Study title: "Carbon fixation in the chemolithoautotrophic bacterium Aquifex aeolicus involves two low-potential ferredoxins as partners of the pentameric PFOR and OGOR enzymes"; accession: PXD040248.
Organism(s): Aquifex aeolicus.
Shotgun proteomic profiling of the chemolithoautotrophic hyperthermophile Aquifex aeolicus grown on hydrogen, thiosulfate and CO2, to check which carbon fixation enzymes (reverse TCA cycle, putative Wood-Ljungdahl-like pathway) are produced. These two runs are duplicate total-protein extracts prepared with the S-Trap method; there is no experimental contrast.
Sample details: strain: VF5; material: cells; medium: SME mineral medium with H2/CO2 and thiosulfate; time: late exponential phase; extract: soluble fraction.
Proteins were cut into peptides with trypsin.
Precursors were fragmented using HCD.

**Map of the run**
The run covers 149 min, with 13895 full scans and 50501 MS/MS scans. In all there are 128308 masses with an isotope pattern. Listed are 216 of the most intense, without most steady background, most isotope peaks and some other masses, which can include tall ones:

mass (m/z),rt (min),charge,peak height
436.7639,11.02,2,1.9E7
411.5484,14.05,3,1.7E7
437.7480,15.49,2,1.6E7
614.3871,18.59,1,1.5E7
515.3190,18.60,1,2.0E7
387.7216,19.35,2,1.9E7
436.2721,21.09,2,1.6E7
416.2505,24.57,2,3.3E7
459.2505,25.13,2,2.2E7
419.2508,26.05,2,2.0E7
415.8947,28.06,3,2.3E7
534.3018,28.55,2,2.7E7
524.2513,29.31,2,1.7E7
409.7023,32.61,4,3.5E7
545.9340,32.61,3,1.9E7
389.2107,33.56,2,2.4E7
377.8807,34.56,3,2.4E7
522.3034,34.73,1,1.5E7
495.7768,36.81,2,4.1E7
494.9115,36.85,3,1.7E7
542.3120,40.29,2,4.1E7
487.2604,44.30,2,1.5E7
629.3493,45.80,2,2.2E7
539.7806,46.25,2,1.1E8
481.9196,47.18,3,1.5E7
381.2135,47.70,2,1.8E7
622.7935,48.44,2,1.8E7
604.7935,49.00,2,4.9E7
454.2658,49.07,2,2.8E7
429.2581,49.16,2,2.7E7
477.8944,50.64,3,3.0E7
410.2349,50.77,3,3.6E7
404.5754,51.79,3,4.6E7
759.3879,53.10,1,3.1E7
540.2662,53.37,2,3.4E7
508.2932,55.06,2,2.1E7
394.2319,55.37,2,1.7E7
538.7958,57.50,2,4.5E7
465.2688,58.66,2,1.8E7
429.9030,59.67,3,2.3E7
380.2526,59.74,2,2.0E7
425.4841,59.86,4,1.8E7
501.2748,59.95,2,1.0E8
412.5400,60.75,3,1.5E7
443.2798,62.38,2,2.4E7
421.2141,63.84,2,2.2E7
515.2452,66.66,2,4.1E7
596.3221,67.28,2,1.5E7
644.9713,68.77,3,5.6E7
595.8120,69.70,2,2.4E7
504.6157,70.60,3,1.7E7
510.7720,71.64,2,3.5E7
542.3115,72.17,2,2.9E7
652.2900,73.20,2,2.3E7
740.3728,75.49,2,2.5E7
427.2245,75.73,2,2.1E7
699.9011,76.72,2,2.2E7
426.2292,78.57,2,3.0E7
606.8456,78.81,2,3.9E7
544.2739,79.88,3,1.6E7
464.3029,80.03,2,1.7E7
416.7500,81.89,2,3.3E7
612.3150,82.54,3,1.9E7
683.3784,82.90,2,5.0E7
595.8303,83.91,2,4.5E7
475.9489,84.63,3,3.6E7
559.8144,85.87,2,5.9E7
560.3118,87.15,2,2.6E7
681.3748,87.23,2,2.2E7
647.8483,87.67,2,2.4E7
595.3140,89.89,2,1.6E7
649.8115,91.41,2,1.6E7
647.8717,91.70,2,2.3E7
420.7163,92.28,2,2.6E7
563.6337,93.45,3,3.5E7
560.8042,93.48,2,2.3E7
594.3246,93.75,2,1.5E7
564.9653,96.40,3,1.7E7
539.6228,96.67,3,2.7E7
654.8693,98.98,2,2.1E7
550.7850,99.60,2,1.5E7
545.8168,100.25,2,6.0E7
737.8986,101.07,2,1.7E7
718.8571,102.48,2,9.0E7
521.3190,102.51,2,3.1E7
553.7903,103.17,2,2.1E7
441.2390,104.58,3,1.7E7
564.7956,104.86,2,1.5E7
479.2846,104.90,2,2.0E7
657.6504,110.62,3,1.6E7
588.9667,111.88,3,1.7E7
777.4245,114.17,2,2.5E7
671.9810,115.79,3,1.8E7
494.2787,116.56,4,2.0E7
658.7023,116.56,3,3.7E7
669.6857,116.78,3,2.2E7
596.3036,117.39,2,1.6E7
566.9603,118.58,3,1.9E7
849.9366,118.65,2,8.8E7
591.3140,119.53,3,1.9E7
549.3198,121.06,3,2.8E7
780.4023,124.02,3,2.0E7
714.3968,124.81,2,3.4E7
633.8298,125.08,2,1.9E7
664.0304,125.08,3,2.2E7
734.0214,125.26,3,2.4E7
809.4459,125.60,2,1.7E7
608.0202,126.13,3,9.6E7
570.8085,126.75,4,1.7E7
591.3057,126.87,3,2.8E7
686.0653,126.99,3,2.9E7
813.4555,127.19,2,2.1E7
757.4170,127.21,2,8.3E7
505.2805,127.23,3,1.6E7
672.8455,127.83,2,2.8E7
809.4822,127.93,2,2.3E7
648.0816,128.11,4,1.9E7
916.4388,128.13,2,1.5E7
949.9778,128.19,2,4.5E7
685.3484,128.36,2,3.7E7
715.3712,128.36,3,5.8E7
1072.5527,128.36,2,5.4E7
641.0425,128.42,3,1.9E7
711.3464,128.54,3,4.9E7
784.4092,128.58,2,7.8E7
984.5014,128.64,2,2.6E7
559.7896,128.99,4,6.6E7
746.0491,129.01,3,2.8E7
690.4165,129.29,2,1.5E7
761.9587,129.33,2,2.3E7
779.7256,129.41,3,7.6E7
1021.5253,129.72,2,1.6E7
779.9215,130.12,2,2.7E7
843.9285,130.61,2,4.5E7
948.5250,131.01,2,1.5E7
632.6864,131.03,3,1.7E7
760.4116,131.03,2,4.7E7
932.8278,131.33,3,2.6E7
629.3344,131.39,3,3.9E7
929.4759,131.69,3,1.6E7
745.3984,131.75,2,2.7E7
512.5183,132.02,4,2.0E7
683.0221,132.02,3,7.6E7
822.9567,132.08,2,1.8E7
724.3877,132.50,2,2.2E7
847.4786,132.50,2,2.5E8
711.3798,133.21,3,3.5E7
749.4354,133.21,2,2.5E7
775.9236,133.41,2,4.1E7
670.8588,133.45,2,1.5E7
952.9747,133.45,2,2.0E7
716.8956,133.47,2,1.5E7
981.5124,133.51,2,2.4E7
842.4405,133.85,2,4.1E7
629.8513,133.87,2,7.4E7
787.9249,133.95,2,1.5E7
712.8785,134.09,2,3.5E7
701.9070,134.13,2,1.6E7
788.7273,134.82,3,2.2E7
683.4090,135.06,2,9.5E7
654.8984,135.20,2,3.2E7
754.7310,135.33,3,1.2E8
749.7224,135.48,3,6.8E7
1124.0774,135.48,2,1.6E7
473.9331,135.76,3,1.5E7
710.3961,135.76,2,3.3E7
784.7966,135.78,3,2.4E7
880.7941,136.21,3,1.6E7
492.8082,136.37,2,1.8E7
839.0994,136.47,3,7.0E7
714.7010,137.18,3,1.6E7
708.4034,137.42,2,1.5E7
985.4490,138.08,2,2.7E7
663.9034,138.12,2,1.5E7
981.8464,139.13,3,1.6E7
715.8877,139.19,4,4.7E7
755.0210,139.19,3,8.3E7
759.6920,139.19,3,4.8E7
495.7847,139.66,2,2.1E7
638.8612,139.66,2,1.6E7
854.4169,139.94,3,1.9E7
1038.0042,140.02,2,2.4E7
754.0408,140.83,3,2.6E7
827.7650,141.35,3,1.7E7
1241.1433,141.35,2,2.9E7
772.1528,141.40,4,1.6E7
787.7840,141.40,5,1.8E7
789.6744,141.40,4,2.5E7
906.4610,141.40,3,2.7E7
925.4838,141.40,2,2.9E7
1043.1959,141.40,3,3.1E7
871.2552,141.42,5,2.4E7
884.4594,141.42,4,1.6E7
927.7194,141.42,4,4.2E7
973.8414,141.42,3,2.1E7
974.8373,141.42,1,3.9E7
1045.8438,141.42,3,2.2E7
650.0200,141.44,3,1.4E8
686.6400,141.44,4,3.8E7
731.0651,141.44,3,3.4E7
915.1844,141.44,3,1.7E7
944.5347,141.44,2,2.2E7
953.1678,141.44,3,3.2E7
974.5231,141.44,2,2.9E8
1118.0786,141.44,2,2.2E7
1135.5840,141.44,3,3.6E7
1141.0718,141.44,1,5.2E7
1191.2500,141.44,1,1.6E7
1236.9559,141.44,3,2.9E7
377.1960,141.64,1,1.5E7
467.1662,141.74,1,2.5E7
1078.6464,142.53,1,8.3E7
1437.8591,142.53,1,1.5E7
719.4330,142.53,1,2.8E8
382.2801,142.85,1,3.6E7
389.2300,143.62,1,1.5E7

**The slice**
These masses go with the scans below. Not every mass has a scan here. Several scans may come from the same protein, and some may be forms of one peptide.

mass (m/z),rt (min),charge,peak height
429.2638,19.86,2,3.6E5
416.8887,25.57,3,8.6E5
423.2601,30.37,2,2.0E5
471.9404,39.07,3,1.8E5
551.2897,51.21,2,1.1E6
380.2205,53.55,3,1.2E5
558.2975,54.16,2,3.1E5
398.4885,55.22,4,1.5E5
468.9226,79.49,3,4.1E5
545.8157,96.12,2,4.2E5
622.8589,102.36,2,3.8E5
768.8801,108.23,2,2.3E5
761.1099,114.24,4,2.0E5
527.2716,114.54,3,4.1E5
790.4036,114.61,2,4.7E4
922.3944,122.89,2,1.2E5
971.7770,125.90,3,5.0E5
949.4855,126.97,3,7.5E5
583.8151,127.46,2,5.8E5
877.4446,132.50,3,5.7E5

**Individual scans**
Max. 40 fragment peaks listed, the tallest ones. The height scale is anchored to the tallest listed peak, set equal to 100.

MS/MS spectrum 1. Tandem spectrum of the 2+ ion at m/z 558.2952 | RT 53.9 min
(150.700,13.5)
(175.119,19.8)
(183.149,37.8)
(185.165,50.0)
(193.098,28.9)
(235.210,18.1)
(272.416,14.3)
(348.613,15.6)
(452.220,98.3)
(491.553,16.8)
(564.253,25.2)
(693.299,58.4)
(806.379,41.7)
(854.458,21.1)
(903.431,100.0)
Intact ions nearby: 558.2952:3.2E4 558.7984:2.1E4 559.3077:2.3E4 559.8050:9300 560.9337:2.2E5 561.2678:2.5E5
ID: VIPLEQC[Propionamide]SR, probability 0.70
Protein: Glutamate synthase [NADPH] large chain (gltB, O67512), if the peptide is right
Peaks accounted for: y1 175.119; y4 564.253; y5 693.299; y6 806.379; y7 903.431; y7^2 452.220; a2 185.165

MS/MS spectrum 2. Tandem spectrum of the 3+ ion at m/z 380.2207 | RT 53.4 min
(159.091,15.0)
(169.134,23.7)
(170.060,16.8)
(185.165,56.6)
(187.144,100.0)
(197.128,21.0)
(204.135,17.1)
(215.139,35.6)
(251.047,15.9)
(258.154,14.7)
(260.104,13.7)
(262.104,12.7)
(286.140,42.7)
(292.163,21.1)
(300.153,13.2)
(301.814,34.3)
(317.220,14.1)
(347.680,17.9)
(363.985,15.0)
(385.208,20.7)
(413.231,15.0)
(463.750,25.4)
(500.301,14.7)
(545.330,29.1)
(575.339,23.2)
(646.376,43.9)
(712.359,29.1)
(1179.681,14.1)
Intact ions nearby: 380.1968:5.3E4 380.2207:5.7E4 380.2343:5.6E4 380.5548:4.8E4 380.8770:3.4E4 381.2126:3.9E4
ID: unassigned

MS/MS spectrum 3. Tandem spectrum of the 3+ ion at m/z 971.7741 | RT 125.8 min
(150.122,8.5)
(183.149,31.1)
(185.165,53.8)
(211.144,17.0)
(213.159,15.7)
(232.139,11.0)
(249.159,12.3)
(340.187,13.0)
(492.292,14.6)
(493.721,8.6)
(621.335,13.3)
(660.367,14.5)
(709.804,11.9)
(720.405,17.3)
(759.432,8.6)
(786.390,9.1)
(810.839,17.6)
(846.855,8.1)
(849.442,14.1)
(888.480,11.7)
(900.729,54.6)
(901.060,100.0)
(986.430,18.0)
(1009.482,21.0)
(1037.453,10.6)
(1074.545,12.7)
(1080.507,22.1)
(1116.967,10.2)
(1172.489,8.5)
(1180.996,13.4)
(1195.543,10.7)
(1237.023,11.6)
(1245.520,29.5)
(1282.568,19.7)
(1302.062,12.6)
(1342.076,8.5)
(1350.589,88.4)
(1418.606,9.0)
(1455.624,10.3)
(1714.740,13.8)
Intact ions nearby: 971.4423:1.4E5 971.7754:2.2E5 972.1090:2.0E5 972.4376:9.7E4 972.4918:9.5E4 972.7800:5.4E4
ID: VIPLEQC[Carbamidomethyl]SRDPYGDSDAC[Carbamidomethyl]EVEFLGR via the M+1 peak, probability 0.99
Protein: Glutamate synthase [NADPH] large chain (gltB, O67512)
Peaks accounted for: y2 232.139; y4 492.292; y5 621.335; y6 720.405; y7 849.442; y8 1009.482; y9 1080.507; y10 1195.543; y11 1282.568; y15 1714.740; y19^2 1116.967; y20^2 1180.996; y21^2 1245.520; y22^2 1302.062; y23^2 1350.589; y23^3 900.729; b2 213.159; y20-17^2 1172.489; y21-17^2 1237.023; y23-17^2 1342.076; a2 185.165; internal IP-28 183.149; internal IP 211.144; internal PLE 340.187; y23^3+i 901.060

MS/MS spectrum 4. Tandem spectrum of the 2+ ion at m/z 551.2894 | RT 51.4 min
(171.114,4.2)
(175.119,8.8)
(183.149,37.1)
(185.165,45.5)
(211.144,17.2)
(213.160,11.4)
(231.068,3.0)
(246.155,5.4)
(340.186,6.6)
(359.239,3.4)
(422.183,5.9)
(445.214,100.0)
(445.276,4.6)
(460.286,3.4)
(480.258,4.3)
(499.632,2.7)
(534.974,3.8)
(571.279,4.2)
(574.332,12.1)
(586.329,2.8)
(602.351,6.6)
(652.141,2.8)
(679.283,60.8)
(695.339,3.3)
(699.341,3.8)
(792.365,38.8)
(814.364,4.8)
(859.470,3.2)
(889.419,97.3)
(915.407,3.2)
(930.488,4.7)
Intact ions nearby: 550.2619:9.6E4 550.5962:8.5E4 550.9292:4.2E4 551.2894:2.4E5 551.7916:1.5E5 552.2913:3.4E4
ID: VIPLEQC[Carbamidomethyl]SR, probability 0.99
Protein: Glutamate synthase [NADPH] large chain (gltB, O67512)
Peaks accounted for: y1 175.119; y3 422.183; y5 679.283; y6 792.365; y7 889.419; y7^2 445.214; b2 213.160; a2 185.165; internal IP-28 183.149; internal IP 211.144; internal PLE 340.186
Probable co-eluting peptide: NEDRIADTC[Carbamidomethyl]NTLAR [z=3] - y2 246.155; y3 359.239; y4 460.286; y5 574.332; b6 699.341; b7 814.364

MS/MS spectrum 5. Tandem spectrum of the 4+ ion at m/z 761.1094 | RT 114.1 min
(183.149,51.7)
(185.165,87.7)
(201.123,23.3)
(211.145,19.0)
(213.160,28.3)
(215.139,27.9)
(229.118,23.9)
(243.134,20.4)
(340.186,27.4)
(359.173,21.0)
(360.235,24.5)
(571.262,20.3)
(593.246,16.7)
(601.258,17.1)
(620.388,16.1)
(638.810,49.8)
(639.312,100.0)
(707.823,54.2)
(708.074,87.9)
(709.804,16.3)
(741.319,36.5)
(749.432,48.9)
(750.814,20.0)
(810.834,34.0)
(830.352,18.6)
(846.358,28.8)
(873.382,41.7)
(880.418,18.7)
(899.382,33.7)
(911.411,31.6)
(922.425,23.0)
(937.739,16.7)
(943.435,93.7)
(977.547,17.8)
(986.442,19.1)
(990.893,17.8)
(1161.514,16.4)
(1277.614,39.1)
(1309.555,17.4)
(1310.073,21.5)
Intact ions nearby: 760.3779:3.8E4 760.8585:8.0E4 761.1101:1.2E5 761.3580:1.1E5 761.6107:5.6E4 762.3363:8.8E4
ID: VIPLEQC[Carbamidomethyl]SRDPYGDSDAC[Carbamidomethyl]EVEFLGRK via the M+1 peak, probability 0.90
Protein: Glutamate synthase [NADPH] large chain (gltB, O67512)
Peaks accounted for: y3 360.235; y5 620.388; y6 749.432; y8 977.547; y15^2 873.382; y21^3 830.352; y22^2 1309.555; y24^3 943.435; y24^4 707.823; b2 213.160; b11-18 1277.614; b11-18^2 639.312; a2 185.165; internal IP-28 183.149; internal EV-28 201.123; internal IP 211.145; internal LE-28 215.139; internal EV 229.118; internal LE 243.134; internal PLE 340.186; y24^4+i 708.074

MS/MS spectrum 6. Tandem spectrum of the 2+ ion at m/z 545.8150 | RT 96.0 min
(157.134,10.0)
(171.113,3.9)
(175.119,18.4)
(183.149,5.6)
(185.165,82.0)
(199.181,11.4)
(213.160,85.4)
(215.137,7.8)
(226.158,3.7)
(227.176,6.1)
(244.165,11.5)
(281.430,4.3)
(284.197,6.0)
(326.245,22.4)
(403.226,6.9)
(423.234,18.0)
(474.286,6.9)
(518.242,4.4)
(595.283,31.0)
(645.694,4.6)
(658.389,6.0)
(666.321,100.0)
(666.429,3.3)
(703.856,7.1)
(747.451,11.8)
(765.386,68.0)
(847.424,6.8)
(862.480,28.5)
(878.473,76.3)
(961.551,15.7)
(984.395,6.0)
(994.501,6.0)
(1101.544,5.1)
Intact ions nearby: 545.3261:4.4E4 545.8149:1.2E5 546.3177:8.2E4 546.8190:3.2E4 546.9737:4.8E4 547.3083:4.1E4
ID: VLLVAGDTFR, probability 0.99
Protein: Signal recognition particle receptor FtsY (ftsY, O67066)
Peaks accounted for: y1 175.119; y3 423.234; y5 595.283; y6 666.321; y7 765.386; y8 878.473; b2 213.160; b3 326.245; a2 185.165; internal VA 171.113; internal LL-28 199.181; internal LL 227.176; internal LVA 284.197

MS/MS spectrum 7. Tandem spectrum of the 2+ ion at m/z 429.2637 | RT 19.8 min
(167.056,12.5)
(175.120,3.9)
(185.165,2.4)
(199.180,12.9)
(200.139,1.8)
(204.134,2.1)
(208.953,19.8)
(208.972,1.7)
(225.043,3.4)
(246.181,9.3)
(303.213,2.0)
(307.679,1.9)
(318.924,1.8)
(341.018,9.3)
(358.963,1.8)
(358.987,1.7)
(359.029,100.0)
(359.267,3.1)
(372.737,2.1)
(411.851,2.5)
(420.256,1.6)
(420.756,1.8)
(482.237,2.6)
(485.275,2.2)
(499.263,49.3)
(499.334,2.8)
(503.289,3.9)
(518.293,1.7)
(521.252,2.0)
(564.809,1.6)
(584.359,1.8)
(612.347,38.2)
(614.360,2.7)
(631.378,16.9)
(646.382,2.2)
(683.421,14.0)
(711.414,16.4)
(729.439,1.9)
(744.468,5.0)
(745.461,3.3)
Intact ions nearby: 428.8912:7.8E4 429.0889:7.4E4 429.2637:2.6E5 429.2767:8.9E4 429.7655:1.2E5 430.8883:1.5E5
ID: RAGVDIVK, probability 0.35
Protein: Signal recognition particle receptor FtsY (ftsY, O67066), if the peptide is right
Peaks accounted for: y2 246.181; y3 359.267; b5 499.263; b6 612.347; b7 711.414; b5-17 482.237; a7 683.421; precursor-18^2 420.256

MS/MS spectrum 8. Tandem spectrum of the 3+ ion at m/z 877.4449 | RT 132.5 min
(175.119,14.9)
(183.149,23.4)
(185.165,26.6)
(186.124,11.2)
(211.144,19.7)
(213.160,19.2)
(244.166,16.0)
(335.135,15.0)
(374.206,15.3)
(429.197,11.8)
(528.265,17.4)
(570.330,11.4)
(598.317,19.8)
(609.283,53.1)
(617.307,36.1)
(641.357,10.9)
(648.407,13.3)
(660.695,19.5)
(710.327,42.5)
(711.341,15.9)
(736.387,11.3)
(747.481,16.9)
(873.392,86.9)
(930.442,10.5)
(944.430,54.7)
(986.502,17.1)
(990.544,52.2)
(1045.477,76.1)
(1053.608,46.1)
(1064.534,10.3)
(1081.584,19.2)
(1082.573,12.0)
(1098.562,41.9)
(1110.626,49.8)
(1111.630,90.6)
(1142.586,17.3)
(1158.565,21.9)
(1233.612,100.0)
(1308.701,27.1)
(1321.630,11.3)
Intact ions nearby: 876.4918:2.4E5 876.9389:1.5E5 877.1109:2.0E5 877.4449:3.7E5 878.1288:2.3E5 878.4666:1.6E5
ID: no confident match

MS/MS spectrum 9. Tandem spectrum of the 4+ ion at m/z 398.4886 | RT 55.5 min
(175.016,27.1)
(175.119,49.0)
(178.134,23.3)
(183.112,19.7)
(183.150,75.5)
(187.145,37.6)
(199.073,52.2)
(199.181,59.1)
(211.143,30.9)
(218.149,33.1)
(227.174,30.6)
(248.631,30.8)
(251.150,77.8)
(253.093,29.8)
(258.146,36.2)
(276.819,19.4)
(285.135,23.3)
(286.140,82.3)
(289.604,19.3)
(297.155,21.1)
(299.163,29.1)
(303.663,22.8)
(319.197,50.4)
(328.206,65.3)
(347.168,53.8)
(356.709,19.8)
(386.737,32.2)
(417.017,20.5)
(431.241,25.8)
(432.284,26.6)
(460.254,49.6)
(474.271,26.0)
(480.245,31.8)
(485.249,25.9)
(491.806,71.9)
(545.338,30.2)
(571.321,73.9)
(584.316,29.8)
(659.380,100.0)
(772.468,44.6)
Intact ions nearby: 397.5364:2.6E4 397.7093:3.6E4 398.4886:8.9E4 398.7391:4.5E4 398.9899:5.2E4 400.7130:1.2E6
ID: LHTKEPLINELRK, probability 0.90
Protein: Signal recognition particle receptor FtsY (ftsY, O67066)
Peaks accounted for: y4 545.338; y5 659.380; y6 772.468; y6^2 386.737; y8^2 491.806; y8^3 328.206; b2 251.150

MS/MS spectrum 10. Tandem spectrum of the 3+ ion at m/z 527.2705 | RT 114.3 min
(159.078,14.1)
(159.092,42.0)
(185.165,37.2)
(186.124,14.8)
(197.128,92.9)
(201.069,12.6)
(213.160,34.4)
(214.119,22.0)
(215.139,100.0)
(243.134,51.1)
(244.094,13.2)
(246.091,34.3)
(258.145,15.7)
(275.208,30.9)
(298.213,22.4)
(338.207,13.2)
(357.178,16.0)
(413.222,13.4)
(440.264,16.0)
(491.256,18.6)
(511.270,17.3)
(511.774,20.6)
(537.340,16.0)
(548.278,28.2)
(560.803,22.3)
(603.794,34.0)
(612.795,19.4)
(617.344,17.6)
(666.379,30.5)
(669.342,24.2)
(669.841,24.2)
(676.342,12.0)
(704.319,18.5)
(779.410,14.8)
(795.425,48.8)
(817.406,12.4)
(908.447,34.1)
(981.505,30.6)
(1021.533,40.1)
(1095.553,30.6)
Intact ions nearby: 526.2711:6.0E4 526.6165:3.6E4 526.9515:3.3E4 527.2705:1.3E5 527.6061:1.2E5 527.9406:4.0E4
ID: EILENWEEYVKK, probability 0.99
Protein: Glutamate synthase [NADPH] large chain (gltB, O67512)
Peaks accounted for: y2 275.208; y4 537.340; y5 666.379; y6 795.425; y7 981.505; y7^2 491.256; y8 1095.553; y8^2 548.278; y9^2 612.795; y10^2 669.342; b2 243.134; y9-18^2 603.794; b3-18 338.207; a2 215.139; internal EN 244.094; internal LEN 357.178; imm(W) 159.092; y10^2+i 669.841

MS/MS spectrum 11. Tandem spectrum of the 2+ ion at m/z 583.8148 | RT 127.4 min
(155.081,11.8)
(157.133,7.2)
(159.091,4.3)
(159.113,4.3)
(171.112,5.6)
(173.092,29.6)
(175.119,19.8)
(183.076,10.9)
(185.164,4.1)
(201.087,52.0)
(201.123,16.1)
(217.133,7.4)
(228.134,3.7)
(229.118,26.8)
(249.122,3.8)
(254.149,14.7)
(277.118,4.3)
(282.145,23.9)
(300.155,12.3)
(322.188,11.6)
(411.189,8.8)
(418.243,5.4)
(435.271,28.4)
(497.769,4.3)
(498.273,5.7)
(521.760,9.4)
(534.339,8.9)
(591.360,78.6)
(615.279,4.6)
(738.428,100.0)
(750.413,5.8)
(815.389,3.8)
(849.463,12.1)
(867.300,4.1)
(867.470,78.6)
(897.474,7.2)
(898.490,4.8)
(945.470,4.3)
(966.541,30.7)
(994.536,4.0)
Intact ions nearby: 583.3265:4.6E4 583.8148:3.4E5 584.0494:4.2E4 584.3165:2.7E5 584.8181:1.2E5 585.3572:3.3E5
ID: EAVEFGVLFR, probability 0.99
Protein: Signal recognition particle receptor FtsY (ftsY, O67066)
Peaks accounted for: y1 175.119; y2 322.188; y3 435.271; y4 534.339; y5 591.360; y6 738.428; y7 867.470; y8 966.541; b2 201.087; b3 300.155; y3-17 418.243; y7-18 849.463; b2-18 183.076; b3-18 282.145; b4-18 411.189; b6-18 615.279; a2 173.092; internal AV 171.112; internal VE-28 201.123; internal VE 229.118; internal EF-28 249.122; internal EF 277.118

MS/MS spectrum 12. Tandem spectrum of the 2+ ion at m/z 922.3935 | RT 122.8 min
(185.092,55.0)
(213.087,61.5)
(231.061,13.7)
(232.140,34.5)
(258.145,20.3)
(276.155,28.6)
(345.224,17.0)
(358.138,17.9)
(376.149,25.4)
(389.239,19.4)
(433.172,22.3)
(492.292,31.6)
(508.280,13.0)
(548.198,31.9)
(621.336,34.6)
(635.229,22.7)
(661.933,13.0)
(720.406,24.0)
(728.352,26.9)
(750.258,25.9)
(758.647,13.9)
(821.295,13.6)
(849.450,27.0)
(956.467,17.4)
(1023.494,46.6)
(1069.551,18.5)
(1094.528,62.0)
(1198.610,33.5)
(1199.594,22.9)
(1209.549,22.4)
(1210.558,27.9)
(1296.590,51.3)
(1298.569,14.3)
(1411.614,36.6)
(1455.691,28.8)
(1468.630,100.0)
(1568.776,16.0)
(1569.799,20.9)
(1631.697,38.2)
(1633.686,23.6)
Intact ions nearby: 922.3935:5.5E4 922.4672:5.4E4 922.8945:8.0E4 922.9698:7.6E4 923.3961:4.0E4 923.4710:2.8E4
ID: DPYGDSDAC[Propionamide]EVEFLGR, probability 0.90
Protein: Glutamate synthase [NADPH] large chain (gltB, O67512)
Peaks accounted for: y2 232.140; y3 345.224; y4 492.292; y5 621.336; y6 720.406; y7 849.450; y8 1023.494; y9 1094.528; y10 1209.549; y11 1296.590; y12 1411.614; y13 1468.630; y14 1631.697; b2 213.087; b3 376.149; b4 433.172; b5 548.198; b6 635.229; b7 750.258; b8 821.295; b3-18 358.138; a2 185.092; y10+i 1210.558

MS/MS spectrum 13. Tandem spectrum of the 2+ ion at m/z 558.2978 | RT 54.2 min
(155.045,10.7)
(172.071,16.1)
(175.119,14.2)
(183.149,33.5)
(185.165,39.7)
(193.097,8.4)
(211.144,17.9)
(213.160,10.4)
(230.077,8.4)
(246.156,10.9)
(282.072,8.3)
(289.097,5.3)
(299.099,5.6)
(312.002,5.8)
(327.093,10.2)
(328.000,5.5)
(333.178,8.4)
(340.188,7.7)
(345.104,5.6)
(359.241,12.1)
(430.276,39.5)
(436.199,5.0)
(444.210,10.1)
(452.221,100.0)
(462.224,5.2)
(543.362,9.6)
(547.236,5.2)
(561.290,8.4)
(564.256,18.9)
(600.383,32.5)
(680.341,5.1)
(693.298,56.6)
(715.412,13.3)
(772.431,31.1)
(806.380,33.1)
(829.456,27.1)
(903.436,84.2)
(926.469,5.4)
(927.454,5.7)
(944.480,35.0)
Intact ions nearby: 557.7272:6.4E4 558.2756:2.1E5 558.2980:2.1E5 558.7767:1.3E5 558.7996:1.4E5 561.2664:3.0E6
Compared with scan 4, the neutral mass is about 14.02 Da heavier. Recurring here: scan 4's b2 and y1. Moved by the same mass, divided by the ion's charge: scan 4's y3 to 436.199, y5 to 693.298, y6 to 806.380, y7 to 903.436, y7^2 to 452.221.
ID: VIPLEQC[Propionamide]SR, probability 0.70
Protein: Glutamate synthase [NADPH] large chain (gltB, O67512), if the peptide is right
Peaks accounted for: y1 175.119; y3 436.199; y4 564.256; y5 693.298; y6 806.380; y7 903.436; y7^2 452.221; b2 213.160; a2 185.165; internal IP-28 183.149; internal IP 211.144; internal PLE 340.188

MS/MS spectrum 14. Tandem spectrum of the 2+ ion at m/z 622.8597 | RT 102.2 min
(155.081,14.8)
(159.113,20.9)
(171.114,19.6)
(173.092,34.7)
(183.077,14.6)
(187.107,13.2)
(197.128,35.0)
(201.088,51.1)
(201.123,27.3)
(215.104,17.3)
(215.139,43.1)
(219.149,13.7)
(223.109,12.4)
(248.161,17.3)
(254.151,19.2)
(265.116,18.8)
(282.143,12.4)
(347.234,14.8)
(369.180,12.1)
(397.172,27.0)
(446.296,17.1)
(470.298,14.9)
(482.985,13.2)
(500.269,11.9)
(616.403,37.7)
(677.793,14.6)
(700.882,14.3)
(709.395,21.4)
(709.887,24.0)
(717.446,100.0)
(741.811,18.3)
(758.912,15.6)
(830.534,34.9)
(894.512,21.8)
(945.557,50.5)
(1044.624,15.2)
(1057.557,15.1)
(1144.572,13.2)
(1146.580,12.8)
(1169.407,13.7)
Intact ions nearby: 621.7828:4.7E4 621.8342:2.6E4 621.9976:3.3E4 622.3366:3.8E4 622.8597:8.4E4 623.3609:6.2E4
ID: EAVDITGIVVTK, probability 0.99
Protein: Signal recognition particle receptor FtsY (ftsY, O67066)
Peaks accounted for: y2 248.161; y3 347.234; y4 446.296; y6 616.403; y7 717.446; y8 830.534; y9 945.557; y10 1044.624; b2 201.088; b2-18 183.077; b3-18 282.143; b4-18 397.172; a2 173.092; internal AV 171.114; internal VD-28 187.107; internal IT-18 197.128; internal VT 201.123; internal VD 215.104; internal IT 215.139

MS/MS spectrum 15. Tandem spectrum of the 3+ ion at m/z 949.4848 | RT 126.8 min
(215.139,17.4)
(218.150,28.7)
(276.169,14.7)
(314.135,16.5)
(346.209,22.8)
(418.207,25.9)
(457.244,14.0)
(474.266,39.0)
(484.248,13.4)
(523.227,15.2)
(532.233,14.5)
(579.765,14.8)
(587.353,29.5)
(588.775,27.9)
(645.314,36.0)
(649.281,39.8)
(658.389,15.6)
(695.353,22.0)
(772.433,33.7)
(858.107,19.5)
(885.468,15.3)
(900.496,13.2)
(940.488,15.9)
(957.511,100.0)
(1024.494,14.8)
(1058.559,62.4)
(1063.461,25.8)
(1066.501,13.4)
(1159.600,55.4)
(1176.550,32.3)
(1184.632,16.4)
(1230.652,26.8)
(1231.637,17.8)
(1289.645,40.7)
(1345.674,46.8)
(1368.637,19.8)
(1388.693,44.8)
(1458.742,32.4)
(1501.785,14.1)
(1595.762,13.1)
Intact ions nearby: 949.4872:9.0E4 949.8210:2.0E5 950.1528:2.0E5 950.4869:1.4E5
ID: FDKEEPSETLLVIDATTGQNAIQQAK, probability 0.99
Protein: Signal recognition particle receptor FtsY (ftsY, O67066)
Peaks accounted for: y2 218.150; y3 346.209; y4 474.266; y5 587.353; y6 658.389; y7 772.433; y8 900.496; y9 957.511; y10 1058.559; y11 1159.600; y12 1230.652; y13 1345.674; y14 1458.742; b5 649.281; b9 1063.461; b9^2 532.233; b10 1176.550; b10^2 588.775; b11 1289.645; b11^2 645.314; b12 1388.693; b13 1501.785; y4-17 457.244; y9-17 940.488; b9-18^2 523.227; b10-18^2 579.765; internal TL 215.139; internal EPS 314.135

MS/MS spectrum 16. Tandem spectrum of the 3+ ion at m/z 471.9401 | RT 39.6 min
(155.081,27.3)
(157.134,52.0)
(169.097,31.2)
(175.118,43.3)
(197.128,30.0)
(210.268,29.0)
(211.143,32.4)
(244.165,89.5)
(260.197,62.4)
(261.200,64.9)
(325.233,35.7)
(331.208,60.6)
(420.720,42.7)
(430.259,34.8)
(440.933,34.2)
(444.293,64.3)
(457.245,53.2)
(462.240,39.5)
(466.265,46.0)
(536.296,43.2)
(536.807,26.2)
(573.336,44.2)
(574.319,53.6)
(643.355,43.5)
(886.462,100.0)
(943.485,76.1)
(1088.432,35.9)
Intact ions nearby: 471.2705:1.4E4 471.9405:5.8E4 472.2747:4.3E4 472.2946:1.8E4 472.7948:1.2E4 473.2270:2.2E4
ID: no confident match

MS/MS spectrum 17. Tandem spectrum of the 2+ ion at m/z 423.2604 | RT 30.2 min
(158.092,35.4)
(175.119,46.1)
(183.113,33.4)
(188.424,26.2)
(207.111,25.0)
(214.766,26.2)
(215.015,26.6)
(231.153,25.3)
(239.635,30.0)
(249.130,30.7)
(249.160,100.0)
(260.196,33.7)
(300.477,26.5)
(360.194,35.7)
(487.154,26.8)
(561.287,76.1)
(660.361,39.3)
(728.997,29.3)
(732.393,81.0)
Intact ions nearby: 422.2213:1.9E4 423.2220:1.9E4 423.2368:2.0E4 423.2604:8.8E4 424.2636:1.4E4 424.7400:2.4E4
ID: no confident match

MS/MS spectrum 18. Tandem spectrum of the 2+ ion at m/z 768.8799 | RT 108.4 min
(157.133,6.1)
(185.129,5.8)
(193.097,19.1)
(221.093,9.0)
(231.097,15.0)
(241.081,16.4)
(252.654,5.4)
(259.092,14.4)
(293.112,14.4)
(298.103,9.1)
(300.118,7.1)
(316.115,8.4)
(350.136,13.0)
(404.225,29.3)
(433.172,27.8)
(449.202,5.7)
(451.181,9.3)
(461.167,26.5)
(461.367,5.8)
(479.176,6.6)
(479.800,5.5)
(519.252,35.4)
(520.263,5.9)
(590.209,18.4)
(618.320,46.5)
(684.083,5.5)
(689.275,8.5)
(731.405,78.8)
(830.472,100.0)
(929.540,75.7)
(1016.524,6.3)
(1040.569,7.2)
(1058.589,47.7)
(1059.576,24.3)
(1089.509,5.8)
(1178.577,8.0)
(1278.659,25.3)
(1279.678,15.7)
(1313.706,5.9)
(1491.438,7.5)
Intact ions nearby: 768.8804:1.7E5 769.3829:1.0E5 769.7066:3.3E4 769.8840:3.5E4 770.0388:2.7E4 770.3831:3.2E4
ID: EEGYEVVLVDTAGR, probability 0.99
Protein: Signal recognition particle receptor FtsY (ftsY, O67066)
Peaks accounted for: y4 404.225; y5 519.252; y6 618.320; y7 731.405; y8 830.472; y9 929.540; y10 1058.589; y12 1278.659; b2 259.092; b3 316.115; b4 479.176; y10-18 1040.569; b2-18 241.081; b3-18 298.103; b4-18 461.167; b5-18 590.209; b6-18 689.275; a2 231.097; a4 451.181; internal GY-28 193.097; internal GY 221.093; internal YE 293.112; internal EGY 350.136; internal GYEV 449.202

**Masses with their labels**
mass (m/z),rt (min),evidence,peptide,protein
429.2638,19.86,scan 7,RAGVDIVK (only a guess),"ftsY, if the peptide is right"
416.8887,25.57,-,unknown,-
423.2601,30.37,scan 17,unknown,-
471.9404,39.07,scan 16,unknown,-
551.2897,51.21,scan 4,VIPLEQC[Carbamidomethyl]SR,gltB
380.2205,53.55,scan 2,unknown,-
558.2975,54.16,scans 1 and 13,VIPLEQC[Propionamide]SR (uncertain),"gltB, if the peptide is right"
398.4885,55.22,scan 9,LHTKEPLINELRK,ftsY
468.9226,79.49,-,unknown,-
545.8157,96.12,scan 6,VLLVAGDTFR,ftsY
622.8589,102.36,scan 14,EAVDITGIVVTK,ftsY
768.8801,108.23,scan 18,EEGYEVVLVDTAGR,ftsY
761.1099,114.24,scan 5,VIPLEQC[Carbamidomethyl]SRDPYGDSDAC[Carbamidomethyl]EVEFLGRK via the M+1 peak,gltB
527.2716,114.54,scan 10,EILENWEEYVKK,gltB
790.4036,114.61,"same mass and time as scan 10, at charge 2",EILENWEEYVKK,gltB
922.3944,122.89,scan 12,DPYGDSDAC[Propionamide]EVEFLGR,gltB
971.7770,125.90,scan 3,VIPLEQC[Carbamidomethyl]SRDPYGDSDAC[Carbamidomethyl]EVEFLGR via the M+1 peak,gltB
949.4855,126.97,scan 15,FDKEEPSETLLVIDATTGQNAIQQAK,ftsY
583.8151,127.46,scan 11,EAVEFGVLFR,ftsY
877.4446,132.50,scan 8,unknown,-

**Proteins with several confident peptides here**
- Scans 3, 4, 5, 10 and 12: 5 peptides of Glutamate synthase [NADPH] large chain (gltB, O67512). These scans cover residues 1453-1464 and 1468-1493 of its 1493 residues. Scans 1 and 13 may belong here too.
- Scans 6, 9, 11, 14, 15 and 18: 6 peptides of Signal recognition particle receptor FtsY (ftsY, O67066). These scans cover residues 177-186, 291-300, 340-366, 374-399 and 403-414 of its 461 residues. Scan 7 may belong here too.